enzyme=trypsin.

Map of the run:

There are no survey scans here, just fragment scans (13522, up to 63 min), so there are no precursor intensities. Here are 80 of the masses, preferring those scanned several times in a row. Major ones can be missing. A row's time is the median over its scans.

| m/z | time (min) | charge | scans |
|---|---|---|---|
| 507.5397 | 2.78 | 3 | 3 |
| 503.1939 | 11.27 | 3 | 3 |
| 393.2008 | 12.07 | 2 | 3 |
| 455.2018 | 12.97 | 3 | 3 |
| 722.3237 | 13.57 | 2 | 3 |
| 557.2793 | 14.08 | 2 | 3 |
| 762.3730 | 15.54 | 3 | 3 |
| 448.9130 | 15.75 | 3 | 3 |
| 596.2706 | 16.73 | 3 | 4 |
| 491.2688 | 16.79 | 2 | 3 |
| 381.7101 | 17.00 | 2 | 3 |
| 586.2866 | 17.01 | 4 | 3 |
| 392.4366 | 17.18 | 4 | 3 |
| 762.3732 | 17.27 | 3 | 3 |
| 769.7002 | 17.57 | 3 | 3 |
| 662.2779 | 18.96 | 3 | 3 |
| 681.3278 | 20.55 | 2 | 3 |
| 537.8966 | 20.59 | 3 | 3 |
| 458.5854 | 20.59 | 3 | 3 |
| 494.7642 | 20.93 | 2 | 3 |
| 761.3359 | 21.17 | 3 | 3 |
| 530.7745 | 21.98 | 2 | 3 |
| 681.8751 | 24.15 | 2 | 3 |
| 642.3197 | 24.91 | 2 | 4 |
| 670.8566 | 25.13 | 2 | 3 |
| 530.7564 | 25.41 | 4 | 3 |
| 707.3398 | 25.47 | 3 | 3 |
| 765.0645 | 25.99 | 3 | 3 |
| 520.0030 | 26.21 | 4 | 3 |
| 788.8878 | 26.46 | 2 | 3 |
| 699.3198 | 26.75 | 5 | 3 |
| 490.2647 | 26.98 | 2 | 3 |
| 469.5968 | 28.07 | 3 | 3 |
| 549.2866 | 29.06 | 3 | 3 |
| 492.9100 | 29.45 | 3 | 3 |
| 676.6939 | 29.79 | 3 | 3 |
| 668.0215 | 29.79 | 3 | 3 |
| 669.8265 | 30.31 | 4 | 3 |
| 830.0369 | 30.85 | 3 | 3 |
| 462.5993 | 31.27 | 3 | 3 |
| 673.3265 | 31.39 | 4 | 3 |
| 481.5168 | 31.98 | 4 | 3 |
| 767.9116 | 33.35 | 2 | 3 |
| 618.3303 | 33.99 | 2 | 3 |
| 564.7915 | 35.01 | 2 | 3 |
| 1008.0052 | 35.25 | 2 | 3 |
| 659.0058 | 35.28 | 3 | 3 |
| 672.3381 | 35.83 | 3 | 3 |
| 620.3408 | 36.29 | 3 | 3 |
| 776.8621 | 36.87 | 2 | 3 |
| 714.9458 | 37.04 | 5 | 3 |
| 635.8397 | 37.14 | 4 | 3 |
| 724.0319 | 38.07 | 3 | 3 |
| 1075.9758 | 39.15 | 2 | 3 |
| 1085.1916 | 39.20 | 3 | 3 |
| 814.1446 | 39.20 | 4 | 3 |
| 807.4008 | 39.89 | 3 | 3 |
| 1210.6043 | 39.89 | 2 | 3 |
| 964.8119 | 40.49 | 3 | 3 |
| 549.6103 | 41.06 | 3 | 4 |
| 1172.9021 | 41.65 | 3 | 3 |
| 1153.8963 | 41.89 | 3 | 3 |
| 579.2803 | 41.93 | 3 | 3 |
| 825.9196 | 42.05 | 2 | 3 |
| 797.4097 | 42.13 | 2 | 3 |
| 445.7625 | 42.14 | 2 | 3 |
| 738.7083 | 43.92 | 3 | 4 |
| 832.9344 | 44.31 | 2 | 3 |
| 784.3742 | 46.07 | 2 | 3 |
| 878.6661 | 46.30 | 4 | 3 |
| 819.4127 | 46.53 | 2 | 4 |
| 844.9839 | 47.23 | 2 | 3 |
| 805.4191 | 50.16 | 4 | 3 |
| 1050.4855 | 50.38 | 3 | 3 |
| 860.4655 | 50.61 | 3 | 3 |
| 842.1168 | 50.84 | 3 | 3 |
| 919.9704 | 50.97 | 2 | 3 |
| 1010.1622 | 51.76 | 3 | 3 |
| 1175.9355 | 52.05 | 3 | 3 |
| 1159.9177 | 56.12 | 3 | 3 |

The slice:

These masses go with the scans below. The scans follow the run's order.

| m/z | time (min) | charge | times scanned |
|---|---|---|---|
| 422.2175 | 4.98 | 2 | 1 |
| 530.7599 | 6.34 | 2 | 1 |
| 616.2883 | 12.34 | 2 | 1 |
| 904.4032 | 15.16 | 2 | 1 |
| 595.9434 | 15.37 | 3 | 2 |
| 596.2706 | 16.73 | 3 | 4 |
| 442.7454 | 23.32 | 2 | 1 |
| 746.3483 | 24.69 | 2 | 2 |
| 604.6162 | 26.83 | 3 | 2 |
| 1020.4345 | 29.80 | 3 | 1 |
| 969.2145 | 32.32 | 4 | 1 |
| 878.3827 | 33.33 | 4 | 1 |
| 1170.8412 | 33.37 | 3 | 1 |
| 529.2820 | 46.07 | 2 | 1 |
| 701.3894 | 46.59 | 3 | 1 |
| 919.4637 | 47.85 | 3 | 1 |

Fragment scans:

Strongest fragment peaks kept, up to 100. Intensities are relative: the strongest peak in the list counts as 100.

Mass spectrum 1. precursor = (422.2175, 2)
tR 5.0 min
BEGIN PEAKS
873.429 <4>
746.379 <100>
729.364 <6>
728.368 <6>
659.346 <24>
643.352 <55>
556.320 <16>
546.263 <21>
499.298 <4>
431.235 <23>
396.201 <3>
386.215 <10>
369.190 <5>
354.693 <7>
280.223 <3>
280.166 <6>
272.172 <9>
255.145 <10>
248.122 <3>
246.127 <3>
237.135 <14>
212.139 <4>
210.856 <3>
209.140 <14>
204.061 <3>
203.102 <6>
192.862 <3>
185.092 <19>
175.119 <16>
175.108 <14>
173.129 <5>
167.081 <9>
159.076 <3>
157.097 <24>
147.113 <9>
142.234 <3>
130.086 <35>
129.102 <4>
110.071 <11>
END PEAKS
What each peak is: 157.097 (a2); 167.081 (b2-H2O); 175.119 (y1); 185.092 (b2); 280.166 (b3-H2O); 431.235 (y3); 546.263 (y4); 659.346 (y5); 728.368 (y6-H2O); 746.379 (y6)
Proposed peptide: PSLDQQR
ID confidence: 0.90

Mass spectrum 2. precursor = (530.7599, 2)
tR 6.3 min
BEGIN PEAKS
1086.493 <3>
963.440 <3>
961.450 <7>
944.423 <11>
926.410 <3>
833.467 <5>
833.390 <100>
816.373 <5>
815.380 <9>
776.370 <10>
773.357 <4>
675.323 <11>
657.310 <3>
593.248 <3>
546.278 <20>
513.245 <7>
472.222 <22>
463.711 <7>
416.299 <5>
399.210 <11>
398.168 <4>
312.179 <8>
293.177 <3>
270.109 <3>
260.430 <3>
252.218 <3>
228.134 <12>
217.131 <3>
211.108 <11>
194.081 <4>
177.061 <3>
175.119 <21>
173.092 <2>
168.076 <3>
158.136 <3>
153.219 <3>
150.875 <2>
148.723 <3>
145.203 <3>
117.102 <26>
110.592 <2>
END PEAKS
What each peak is: 175.119 (y1); 211.108 (b2-NH3); 228.134 (b2); 312.179 (y2); 399.210 (y3); 472.222 (y8-H2O(2+)); 546.278 (y4); 657.310 (y5-H2O); 675.323 (y5); 776.370 (y6); 815.380 (y7-H2O); 833.390 (y7); 944.423 (y8-NH3); 961.450 (y8)
Proposed peptide: VQGTEFSHR
ID confidence: 0.99

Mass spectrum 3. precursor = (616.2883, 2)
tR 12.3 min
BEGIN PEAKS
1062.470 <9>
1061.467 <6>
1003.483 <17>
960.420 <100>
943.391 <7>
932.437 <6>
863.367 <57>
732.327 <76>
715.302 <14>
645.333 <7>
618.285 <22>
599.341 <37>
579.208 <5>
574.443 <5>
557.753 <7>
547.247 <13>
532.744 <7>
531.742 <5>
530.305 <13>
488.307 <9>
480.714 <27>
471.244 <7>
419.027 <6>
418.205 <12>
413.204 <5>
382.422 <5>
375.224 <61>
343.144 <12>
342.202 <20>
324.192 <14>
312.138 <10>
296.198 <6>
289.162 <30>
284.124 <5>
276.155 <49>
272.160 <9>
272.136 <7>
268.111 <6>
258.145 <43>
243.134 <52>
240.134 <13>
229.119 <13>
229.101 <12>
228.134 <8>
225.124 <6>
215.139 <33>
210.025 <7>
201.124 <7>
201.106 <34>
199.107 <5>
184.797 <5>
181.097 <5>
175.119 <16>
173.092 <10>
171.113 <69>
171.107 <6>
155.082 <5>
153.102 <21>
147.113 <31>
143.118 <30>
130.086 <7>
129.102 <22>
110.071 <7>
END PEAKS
What each peak is: 143.118 (a2); 153.102 (b2-H2O); 155.082 (AT-H2O internal); 171.113 (b2); 173.092 (AT internal); 175.119 (y1); 181.097 (TP-H2O internal); 199.107 (TP internal); 201.106 (PM-CO internal); 229.101 (PM internal); 272.136 (y2-NH3); 272.160 (b3); 289.162 (y2); 343.144 (PMN internal); 418.205 (y3); 480.714 (y8(2+)); 547.247 (y4); 557.753 (y10-H2O(2+)); 618.285 (y5); 715.302 (y6-NH3); 732.327 (y6); 863.367 (y7); 943.391 (y8-NH3); 960.420 (y8); 1061.467 (y9)
Proposed peptide: VATPMNAEENR
ID confidence: 0.99

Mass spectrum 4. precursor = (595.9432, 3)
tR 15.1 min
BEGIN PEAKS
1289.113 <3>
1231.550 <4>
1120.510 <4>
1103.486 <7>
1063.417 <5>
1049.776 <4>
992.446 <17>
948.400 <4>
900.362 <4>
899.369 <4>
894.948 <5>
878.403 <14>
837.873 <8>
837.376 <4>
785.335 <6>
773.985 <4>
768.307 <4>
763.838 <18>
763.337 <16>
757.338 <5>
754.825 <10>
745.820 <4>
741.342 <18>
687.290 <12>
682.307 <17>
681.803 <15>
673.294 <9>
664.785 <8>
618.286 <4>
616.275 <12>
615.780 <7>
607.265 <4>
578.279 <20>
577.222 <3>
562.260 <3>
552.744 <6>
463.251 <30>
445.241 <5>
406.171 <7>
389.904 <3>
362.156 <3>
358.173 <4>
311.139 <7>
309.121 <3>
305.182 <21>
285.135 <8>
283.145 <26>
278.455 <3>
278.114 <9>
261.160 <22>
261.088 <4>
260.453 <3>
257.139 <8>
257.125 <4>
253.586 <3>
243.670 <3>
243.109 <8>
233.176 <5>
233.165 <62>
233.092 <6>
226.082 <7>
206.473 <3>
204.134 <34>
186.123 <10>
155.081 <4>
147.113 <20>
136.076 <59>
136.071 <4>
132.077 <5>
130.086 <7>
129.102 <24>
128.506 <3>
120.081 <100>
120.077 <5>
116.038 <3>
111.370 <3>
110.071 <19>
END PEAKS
What each peak is: 110.071 (imm. H); 120.081 (imm. F); 129.102 (y1-H2O); 130.086 (y1-NH3); 136.076 (imm. Y); 147.113 (y1); 186.123 (y2-H2O); 204.134 (y2); 233.165 (a2); 243.109 (NQ internal); 257.125 (QQ internal); 261.160 (b2); 278.114 (YN internal); 283.145 (FY-CO internal); 305.182 (y3); 311.139 (FY internal); 406.171 (YNQ internal); 445.241 (y5-H2O); 463.251 (y5); 578.279 (y6); 615.780 (y11-H2O(2+)); 616.275 (y11-NH3(2+)); 673.294 (y12-NH3(2+)); 681.803 (y12(2+)); 682.307 (y12(2+) isotope); 741.342 (y7); 754.825 (y13-NH3(2+)); 763.337 (y13(2+)); 763.838 (y13(2+) isotope); 878.403 (y8); 992.446 (y9); 1120.510 (y10)
Proposed peptide: IFYNQQNHYDGTTGK
ID confidence: 0.99

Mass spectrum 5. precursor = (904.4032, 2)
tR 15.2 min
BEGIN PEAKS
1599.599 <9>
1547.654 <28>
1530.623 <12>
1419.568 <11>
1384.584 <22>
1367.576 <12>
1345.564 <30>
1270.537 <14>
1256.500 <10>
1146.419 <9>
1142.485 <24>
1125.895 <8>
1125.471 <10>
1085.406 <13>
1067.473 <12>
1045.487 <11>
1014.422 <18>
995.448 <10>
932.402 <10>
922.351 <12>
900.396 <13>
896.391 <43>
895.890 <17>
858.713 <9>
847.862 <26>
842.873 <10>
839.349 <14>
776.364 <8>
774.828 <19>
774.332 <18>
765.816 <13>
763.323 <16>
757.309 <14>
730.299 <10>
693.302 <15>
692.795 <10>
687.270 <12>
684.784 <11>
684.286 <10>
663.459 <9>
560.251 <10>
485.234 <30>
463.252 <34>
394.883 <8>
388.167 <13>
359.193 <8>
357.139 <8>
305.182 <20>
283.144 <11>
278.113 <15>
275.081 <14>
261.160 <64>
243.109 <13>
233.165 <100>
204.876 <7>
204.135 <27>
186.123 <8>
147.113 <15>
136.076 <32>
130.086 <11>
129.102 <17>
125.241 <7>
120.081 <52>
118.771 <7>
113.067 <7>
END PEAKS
Relative to scan 4, the neutral mass is about 21.98 Da heavier. Recurring here: scan 4's b2, y1, y2, y3 and y5. Moved by the same mass, divided by the ion's charge: scan 4's y7 to 763.323, y9 to 1014.422, y10 to 1142.485, y12(2+) to 692.795, y13(2+) to 774.332.
What each peak is: 120.081 (imm. F); 129.102 (y1-H2O); 130.086 (y1-NH3); 136.076 (imm. Y); 147.113 (y1); 186.123 (y2-H2O); 204.135 (y2); 233.165 (a2); 243.109 (NQ internal); 261.160 (b2); 278.113 (YN internal); 305.182 (y3); 463.252 (y5); 684.286 (y12-NH3(2+)); 684.784 (y12-NH3(2+) isotope); 692.795 (y12(2+)); 693.302 (y12(2+) isotope); 763.323 (y7); 765.816 (y13-NH3(2+)); 774.332 (y13(2+)); 774.828 (y13(2+) isotope); 776.364 (b6-H2O); 839.349 (y14-NH3(2+)); 847.862 (y14(2+)); 895.890 (prec-NH3(2+)); 1014.422 (y9); 1045.487 (b8); 1125.471 (y10-NH3); 1142.485 (y10); 1270.537 (y11); 1345.564 (b10); 1367.576 (y12-NH3); 1384.584 (y12); 1530.623 (y13-NH3); 1547.654 (y13)
Proposed peptide: IFYNQQNHYDGTTGK with a sodium ion in place of a proton (+21.982 Da); the site is not settled
ID confidence: 0.90

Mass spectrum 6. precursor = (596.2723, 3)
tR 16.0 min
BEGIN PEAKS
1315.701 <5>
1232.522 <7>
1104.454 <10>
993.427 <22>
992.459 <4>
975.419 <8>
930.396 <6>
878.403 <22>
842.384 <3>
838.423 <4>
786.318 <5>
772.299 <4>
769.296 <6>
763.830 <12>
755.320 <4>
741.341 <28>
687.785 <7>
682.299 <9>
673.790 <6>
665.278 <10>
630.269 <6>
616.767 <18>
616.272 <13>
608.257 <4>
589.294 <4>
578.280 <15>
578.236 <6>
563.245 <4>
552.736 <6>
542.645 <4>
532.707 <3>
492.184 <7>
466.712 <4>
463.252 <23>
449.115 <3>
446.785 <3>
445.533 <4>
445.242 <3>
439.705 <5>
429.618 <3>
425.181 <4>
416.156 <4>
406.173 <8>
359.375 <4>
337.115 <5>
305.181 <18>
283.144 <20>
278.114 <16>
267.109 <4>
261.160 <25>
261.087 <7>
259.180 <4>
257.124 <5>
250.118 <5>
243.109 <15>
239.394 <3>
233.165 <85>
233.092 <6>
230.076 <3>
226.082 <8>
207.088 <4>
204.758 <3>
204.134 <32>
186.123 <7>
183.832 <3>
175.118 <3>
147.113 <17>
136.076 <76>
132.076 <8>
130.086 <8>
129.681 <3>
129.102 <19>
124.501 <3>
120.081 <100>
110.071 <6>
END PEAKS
Compared with scan 4, the neutral mass is about 0.99 Da heavier. The peaks in common include scan 4's b2, y1, y2, y3, y5, y6, y7 and y8. Moved by the same mass, divided by the ion's charge: scan 4's y9 to 993.427, y12(2+) to 682.299, y13(2+) to 763.830.
What each peak is: 110.071 (imm. H); 120.081 (imm. F); 129.102 (y1-H2O); 130.086 (y1-NH3); 136.076 (imm. Y); 147.113 (y1); 186.123 (y2-H2O); 204.134 (y2); 233.165 (a2); 243.109 (NQ internal); 250.118 (YN-CO internal); 257.124 (QQ internal); 261.160 (b2); 278.114 (YN internal); 305.181 (y3); 406.173 (YNQ internal); 416.156 (N[Deamidated]HY internal); 425.181 (FYN internal); 439.705 (y8(2+)); 445.242 (y5-H2O); 463.252 (y5); 552.736 (y10-NH3(2+)); 578.280 (y6); 616.272 (y11-H2O(2+)); 616.767 (y11-NH3(2+)); 673.790 (y12-NH3(2+)); 682.299 (y12(2+)); 741.341 (y7); 755.320 (y13-NH3(2+)); 763.830 (y13(2+)); 878.403 (y8); 975.419 (y9-H2O); 993.427 (y9); 1104.454 (y10-NH3); 1232.522 (y11-NH3)
Proposed peptide: IFYNQQN[Deamidated]HYDGTTGK
ID confidence: 0.95

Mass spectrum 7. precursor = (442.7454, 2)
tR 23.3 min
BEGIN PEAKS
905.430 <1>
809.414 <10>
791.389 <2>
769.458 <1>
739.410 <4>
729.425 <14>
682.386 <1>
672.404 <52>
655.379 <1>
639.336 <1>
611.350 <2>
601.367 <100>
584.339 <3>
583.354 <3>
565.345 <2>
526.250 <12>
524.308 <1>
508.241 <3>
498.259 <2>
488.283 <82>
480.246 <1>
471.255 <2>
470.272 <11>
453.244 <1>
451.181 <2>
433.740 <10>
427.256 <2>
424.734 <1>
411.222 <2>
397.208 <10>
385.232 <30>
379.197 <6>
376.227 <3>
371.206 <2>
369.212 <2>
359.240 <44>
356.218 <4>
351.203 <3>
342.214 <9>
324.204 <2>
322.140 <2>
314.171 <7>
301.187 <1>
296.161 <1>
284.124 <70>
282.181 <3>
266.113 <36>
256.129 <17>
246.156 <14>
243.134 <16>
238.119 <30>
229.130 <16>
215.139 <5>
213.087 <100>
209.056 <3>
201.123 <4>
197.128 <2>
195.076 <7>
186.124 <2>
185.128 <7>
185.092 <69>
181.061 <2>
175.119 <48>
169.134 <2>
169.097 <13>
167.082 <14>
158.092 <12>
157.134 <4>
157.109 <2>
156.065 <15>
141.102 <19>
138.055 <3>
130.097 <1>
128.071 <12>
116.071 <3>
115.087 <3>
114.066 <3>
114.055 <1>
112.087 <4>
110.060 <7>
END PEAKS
What each peak is: 112.087 (imm. R-NH3); 157.109 (y1-H2O); 157.134 (AL-CO internal); 158.092 (y1-NH3); 175.119 (y1); 185.092 (a2); 185.128 (AL internal); 195.076 (b2-H2O); 213.087 (b2); 215.139 (LE-CO internal); 229.130 (y2-NH3); 243.134 (LE internal); 246.156 (y2); 256.129 (a3); 266.113 (b3-H2O); 284.124 (b3); 296.161 (ALE-H2O internal); 301.187 (y5(2+)); 314.171 (ALE internal); 342.214 (y3-NH3); 356.218 (LEL internal); 359.240 (y3); 369.212 (a4); 379.197 (b4-H2O); 397.208 (b4); 427.256 (ALEL internal); 433.740 (prec-H2O(2+)); 470.272 (y4-H2O); 471.255 (y4-NH3); 488.283 (y4); 498.259 (a5); 508.241 (b5-H2O); 526.250 (b5); 583.354 (y5-H2O); 584.339 (y5-NH3); 601.367 (y5); 639.336 (b6); 655.379 (y6-NH3); 672.404 (y6)
Proposed peptide: [Gln->pyro-Glu]-QTALELAR
ID confidence: 0.99

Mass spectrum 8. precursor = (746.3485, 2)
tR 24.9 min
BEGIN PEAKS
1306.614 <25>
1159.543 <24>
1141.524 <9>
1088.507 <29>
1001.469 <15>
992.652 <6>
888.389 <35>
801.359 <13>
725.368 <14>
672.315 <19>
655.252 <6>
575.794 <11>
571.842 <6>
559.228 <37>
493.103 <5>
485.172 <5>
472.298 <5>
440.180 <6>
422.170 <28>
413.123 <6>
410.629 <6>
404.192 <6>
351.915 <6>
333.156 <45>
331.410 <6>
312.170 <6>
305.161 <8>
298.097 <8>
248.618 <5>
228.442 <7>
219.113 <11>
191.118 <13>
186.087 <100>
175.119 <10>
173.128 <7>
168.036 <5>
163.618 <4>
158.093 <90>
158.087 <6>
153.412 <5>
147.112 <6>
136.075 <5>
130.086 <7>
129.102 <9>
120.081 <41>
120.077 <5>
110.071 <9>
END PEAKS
What each peak is: 110.071 (imm. H); 120.081 (imm. F); 129.102 (y1-H2O); 130.086 (y1-NH3); 147.112 (y1); 158.093 (a2); 186.087 (b2); 191.118 (AF-CO internal); 219.113 (AF internal); 298.097 (HC[Carbamidomethyl] internal); 305.161 (a3); 333.156 (b3); 404.192 (b4); 413.123 (HC[Carbamidomethyl]D internal); 422.170 (y3); 559.228 (y4); 672.315 (y5); 801.359 (y6); 888.389 (y7); 1001.469 (y8); 1088.507 (y9); 1141.524 (y10-H2O); 1159.543 (y10); 1306.614 (y11)
Proposed peptide: [Carbamidomethyl]-GAFASLSELHC[Carbamidomethyl]DK
ID confidence: 0.70
Competing matches: other - 0.30

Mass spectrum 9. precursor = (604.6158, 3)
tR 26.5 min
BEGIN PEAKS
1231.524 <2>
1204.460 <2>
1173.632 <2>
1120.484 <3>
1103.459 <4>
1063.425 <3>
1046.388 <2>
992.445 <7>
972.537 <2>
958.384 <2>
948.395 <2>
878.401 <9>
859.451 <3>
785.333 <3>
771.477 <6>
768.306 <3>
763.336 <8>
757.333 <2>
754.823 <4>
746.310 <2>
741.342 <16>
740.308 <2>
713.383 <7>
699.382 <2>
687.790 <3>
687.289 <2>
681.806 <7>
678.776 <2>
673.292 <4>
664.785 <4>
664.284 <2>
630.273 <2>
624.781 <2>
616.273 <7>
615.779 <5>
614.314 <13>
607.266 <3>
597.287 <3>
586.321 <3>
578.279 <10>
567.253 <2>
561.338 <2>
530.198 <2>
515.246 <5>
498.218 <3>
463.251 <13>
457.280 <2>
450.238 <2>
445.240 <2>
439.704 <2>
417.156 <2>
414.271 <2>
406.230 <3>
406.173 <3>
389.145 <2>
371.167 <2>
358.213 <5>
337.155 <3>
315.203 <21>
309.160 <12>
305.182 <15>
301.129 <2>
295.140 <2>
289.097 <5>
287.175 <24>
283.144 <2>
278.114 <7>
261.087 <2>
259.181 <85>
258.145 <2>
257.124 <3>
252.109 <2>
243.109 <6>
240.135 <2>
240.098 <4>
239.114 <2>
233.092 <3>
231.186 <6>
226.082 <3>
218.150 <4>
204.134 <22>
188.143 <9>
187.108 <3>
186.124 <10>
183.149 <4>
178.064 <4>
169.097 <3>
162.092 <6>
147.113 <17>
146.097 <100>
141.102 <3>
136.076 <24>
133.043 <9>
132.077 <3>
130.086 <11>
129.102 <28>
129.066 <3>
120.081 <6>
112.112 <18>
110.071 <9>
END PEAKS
Compared with scan 4, the neutral mass is about 26.02 Da heavier. Shared peaks include that scan's y3, y5, y6, y7, y8, y9, y12(2+) and y13(2+). Moved by the same mass: scan 4's b2 to 287.175.
What each peak is: 110.071 (imm. H); 112.112 (a1); 120.081 (imm. F); 129.102 (y1-H2O); 130.086 (y1-NH3); 136.076 (imm. Y); 147.113 (y1); 186.124 (y2-H2O); 187.108 (y2-NH3); 204.134 (y2); 243.109 (NQ internal); 252.109 (NH internal); 257.124 (QQ internal); 259.181 (a2); 278.114 (YN internal); 287.175 (b2); 301.129 (HY internal); 305.182 (y3); 371.167 (NQQ internal); 406.173 (YNQ internal); 406.230 (y4); 439.704 (y8(2+)); 445.240 (y5-H2O); 450.238 (b3); 463.251 (y5); 530.198 (NHYD internal); 578.279 (y6); 615.779 (y11-H2O(2+)); 616.273 (y11-NH3(2+)); 624.781 (y11(2+)); 673.292 (y12-NH3(2+)); 681.806 (y12(2+)); 741.342 (y7); 754.823 (y13-NH3(2+)); 763.336 (y13(2+)); 878.401 (y8); 992.445 (y9); 1231.524 (y11-NH3)
Proposed peptide: [Delta:H(2)C(2)]-IFYNQQNHYDGTTGK
ID confidence: 0.85
Competing matches: other - 0.15

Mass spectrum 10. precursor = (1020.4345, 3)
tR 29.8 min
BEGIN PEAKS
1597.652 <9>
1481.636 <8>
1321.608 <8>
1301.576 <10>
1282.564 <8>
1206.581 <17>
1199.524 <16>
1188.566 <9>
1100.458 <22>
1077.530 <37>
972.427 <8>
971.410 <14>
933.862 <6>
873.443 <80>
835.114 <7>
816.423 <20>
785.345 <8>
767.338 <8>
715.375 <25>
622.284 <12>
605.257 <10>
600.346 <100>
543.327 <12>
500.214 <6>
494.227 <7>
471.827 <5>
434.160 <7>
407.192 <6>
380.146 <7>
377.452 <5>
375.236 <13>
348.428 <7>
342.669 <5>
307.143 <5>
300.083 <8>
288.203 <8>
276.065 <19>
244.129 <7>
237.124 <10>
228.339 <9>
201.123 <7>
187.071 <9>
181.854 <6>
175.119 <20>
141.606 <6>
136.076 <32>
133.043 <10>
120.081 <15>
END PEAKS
What each peak is: 120.081 (imm. F); 133.043 (imm. C(cam)); 136.076 (imm. Y); 175.119 (y1); 187.071 (GE internal); 201.123 (VT internal); 244.129 (b2); 276.065 (DC[Carbamidomethyl] internal); 288.203 (y2); 375.236 (y3); 380.146 (TYD internal); 494.227 (b4); 543.327 (y5); 600.346 (y6); 605.257 (b5-NH3); 622.284 (b5); 715.375 (y7); 767.338 (b6-H2O); 785.345 (b6); 816.423 (y8); 873.443 (y9); 971.410 (b8); 1077.530 (y11); 1100.458 (b9); 1188.566 (y12-H2O); 1199.524 (b10); 1206.581 (y12); 1282.564 (b11-H2O); 1321.608 (y13); 1481.636 (y14)
Proposed peptide: KDSYQYGEEVTYDC[Carbamidomethyl]DEGFGTDGPASIR
ID confidence: 0.99

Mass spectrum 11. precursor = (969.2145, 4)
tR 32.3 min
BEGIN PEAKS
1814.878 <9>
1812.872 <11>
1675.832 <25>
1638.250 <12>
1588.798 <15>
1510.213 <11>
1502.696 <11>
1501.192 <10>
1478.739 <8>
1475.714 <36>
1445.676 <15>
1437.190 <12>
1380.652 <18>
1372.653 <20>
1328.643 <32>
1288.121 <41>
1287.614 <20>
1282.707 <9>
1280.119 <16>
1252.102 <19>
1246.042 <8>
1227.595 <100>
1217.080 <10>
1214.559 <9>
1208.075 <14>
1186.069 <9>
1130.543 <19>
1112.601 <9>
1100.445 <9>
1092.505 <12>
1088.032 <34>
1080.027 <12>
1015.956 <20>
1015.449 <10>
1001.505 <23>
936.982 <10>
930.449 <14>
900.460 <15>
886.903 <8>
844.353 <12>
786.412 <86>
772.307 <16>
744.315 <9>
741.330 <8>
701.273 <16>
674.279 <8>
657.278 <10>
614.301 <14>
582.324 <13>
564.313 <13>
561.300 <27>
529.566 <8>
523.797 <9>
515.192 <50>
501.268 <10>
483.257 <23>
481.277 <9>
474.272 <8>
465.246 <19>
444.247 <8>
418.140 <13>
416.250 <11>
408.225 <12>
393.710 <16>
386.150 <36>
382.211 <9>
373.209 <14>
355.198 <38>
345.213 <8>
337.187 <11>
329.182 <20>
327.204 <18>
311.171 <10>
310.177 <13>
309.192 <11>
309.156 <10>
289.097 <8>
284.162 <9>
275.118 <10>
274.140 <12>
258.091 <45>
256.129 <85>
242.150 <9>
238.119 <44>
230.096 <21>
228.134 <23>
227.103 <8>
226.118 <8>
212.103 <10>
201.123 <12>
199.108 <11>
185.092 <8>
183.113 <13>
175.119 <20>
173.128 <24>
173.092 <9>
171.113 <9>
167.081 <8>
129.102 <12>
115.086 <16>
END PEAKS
What each peak is: 171.113 (VA internal); 173.092 (b2); 173.128 (TV-CO internal); 175.119 (y1); 183.113 (TV-H2O internal); 199.108 (TP internal); 201.123 (TV internal); 212.103 (NP internal); 226.118 (PQ internal); 227.103 (EP internal); 228.134 (VAG internal); 230.096 (PC[Carbamidomethyl]-CO internal); 256.129 (b3-H2O); 258.091 (PC[Carbamidomethyl] internal); 274.140 (b3); 289.097 (C[Carbamidomethyl]Q internal); 327.204 (VAGV internal); 329.182 (TVAG internal); 345.213 (a4); 355.198 (b4-H2O); 373.209 (b4); 386.150 (PC[Carbamidomethyl]Q internal); 393.710 (y7(2+)); 416.250 (a5); 418.140 (C[Carbamidomethyl]QE internal); 444.247 (b5); 474.272 (y4); 483.257 (b6-H2O); 501.268 (b6); 515.192 (PC[Carbamidomethyl]QE internal); 561.300 (y5); 582.324 (b7-H2O); 614.301 (y11(2+)); 701.273 (PC[Carbamidomethyl]QEW internal); 772.307 (PC[Carbamidomethyl]QEWA internal); 786.412 (y7); 900.460 (y8); 1001.505 (y9); 1088.032 (y19(2+)); 1130.543 (y10); 1208.075 (y21-NH3(2+)); 1227.595 (y11); 1252.102 (y22(2+)); 1287.614 (y23(2+)); 1288.121 (y23(2+) isotope); 1328.643 (y12); 1372.653 (b25(2+)); 1380.652 (y24(2+)); 1475.714 (y13); 1588.798 (y14); 1675.832 (y15); 1812.872 (y16)
Proposed peptide: ATTVAGVPC[Carbamidomethyl]QEWAAQEPHQHSIFTPETNPQSGLER
ID confidence: 0.99

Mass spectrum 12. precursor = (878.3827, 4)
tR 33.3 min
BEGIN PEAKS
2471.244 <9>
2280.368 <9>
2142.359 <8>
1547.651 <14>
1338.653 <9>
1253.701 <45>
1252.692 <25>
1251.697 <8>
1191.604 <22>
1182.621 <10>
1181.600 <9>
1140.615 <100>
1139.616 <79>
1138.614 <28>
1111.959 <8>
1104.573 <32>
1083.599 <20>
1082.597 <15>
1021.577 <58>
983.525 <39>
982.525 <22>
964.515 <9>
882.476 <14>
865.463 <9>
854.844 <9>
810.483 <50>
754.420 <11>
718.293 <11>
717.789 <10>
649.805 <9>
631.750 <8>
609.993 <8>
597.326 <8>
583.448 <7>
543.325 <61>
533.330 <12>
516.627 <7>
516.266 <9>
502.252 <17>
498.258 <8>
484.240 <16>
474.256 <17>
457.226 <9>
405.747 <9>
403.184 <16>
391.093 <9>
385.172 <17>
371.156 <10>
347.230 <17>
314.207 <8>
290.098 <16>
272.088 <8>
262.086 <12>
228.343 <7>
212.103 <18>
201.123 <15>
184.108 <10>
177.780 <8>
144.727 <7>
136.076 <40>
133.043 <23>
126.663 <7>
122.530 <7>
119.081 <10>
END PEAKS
What each peak is: 133.043 (imm. C(cam)); 136.076 (imm. Y); 262.086 (b2); 391.093 (C[Carbamidomethyl]DD internal); 405.747 (y8(2+)); 543.325 (y5); 631.750 (b11(2+)); 717.789 (b13(2+)); 718.293 (b13(2+) isotope); 810.483 (y8); 1021.577 (y10); 1181.600 (y11); 1547.651 (b14)
Proposed peptide: TC[Carbamidomethyl]QGN[Deamidated]GRWDGETAIC[Carbamidomethyl]DDGATYC[Carbamidomethyl]PNPGIPLGTR
ID confidence: 0.85
Competing matches: other - 0.15

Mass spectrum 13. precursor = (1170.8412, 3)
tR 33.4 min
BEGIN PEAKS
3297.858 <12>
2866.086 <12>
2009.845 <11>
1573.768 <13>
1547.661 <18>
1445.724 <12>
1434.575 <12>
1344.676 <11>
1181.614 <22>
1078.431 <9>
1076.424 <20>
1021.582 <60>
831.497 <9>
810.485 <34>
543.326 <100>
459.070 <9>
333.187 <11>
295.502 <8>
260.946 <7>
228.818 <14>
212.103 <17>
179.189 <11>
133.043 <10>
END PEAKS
The same neutral mass as scan 12, in a different charge state and at about the same time. Shared peaks include scan 12's b14, y5, y8, y10 and y11.
What each peak is: 133.043 (imm. C(cam)); 212.103 (PN internal); 333.187 (y3); 543.326 (y5); 810.485 (y8); 1021.582 (y10); 1076.424 (b9); 1181.614 (y11); 1344.676 (y12); 1434.575 (b13); 1445.724 (y13); 1547.661 (b14)
Proposed peptide: TC[Carbamidomethyl]QGN[Deamidated]GRWDGETAIC[Carbamidomethyl]DDGATYC[Carbamidomethyl]PNPGIPLGTR
ID confidence: 0.85
Competing matches: other - 0.15

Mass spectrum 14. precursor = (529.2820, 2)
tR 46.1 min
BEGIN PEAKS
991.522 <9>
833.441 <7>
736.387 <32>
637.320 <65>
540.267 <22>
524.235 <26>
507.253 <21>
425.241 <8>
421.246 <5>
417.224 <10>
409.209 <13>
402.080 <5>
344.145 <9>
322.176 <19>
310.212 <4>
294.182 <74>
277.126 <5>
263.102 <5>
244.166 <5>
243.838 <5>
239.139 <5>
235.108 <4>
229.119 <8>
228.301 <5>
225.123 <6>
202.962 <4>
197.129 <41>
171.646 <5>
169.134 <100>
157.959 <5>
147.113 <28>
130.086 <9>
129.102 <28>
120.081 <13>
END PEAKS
What each peak is: 120.081 (imm. F); 129.102 (y1-H2O); 130.086 (y1-NH3); 147.113 (y1); 197.129 (a2); 225.123 (b2); 229.119 (LD internal); 235.108 (DF-CO internal); 263.102 (DF internal); 294.182 (y2); 310.212 (LPV internal); 322.176 (b3); 344.145 (LDD internal); 409.209 (y3); 417.224 (y7(2+)); 421.246 (b4); 425.241 (PVLD internal); 524.235 (y4); 540.267 (PVLDD internal); 637.320 (y5); 736.387 (y6); 833.441 (y7)
Proposed peptide: [Gln->pyro-Glu]-QLPVLDDFK
ID confidence: 0.99

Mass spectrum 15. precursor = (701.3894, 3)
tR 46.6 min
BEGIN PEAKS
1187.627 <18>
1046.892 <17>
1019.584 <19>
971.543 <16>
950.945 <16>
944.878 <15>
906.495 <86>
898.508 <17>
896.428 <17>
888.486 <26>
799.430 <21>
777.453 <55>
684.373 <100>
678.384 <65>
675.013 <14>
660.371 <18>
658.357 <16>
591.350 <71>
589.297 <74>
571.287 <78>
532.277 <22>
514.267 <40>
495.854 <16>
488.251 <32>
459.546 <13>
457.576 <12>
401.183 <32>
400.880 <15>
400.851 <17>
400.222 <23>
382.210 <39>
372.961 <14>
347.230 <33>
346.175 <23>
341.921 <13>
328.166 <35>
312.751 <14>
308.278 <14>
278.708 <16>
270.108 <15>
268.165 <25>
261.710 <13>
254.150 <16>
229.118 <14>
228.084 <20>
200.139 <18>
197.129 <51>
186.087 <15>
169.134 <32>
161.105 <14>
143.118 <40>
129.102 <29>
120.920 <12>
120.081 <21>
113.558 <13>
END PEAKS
What each peak is: 120.081 (imm. F); 129.102 (y1-H2O); 143.118 (a1); 169.134 (PV-CO internal); 186.087 (AN internal); 197.129 (PV internal); 229.118 (EV internal); 268.165 (b2); 328.166 (PFT-H2O internal); 346.175 (PFT internal); 347.230 (y3); 382.210 (PVAN internal); 488.251 (b4); 532.277 (PGYTI internal); 571.287 (b5-H2O); 589.297 (b5); 591.350 (y5); 660.371 (y6-H2O); 678.384 (y6); 684.373 (b6-H2O); 777.453 (y7); 799.430 (b7); 888.486 (y8-H2O); 898.508 (b8); 906.495 (y8); 1019.584 (y9); 1187.627 (y11-NH3)
Proposed peptide: [Carbamidomethyl]-IPGYTIPVANIEVSPFTVK
ID confidence: 0.70
Competing matches: other - 0.30

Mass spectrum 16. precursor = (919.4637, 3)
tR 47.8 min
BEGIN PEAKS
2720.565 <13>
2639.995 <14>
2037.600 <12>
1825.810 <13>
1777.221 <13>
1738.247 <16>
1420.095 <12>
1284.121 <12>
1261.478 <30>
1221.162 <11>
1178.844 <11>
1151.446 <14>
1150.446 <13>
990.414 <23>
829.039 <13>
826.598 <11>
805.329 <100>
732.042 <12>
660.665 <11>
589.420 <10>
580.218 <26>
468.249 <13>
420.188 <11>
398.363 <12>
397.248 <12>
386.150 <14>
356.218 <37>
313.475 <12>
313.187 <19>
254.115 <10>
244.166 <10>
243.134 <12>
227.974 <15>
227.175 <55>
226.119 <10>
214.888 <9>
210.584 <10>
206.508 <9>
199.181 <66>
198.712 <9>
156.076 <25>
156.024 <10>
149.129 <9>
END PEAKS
What each peak is: 156.076 (y1); 199.181 (a2); 226.119 (QP internal); 227.175 (b2); 243.134 (IE internal); 313.187 (LQA internal); 356.218 (b3); 386.150 (PQC[Carbamidomethyl] internal); 420.188 (y3); 580.218 (y4); 805.329 (y6); 990.414 (y8); 1150.446 (y9); 1151.446 (y9 isotope); 1261.478 (y10-NH3)
Proposed peptide: LIEVSSPITLQALIQC[Carbamidomethyl]GQPQC[Carbamidomethyl]YTH
ID confidence: 0.90

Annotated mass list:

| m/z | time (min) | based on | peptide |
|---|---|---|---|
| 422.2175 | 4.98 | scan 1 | PSLDQQR |
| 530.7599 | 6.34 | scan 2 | VQGTEFSHR |
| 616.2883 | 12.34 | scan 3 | VATPMNAEENR |
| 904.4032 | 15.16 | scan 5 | IFYNQQNHYDGTTGK plus a sodium ion in place of a proton (+21.982 Da), site not determined |
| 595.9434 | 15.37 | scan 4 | IFYNQQNHYDGTTGK |
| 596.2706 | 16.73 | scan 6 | IFYNQQN[Deamidated]HYDGTTGK |
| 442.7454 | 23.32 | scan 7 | [Gln->pyro-Glu]-QTALELAR |
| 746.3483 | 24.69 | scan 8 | [Carbamidomethyl]-GAFASLSELHC[Carbamidomethyl]DK (uncertain) |
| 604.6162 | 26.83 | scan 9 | [Delta:H(2)C(2)]-IFYNQQNHYDGTTGK |
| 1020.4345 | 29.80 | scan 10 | KDSYQYGEEVTYDC[Carbamidomethyl]DEGFGTDGPASIR |
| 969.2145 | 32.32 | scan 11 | ATTVAGVPC[Carbamidomethyl]QEWAAQEPHQHSIFTPETNPQSGLER |
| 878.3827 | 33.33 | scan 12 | TC[Carbamidomethyl]QGN[Deamidated]GRWDGETAIC[Carbamidomethyl]DDGATYC[Carbamidomethyl]PNPGIPLGTR |
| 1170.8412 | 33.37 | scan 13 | TC[Carbamidomethyl]QGN[Deamidated]GRWDGETAIC[Carbamidomethyl]DDGATYC[Carbamidomethyl]PNPGIPLGTR |
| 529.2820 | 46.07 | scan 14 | [Gln->pyro-Glu]-QLPVLDDFK |
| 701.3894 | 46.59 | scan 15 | [Carbamidomethyl]-IPGYTIPVANIEVSPFTVK (uncertain) |
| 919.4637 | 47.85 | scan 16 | LIEVSSPITLQALIQC[Carbamidomethyl]GQPQC[Carbamidomethyl]YTH |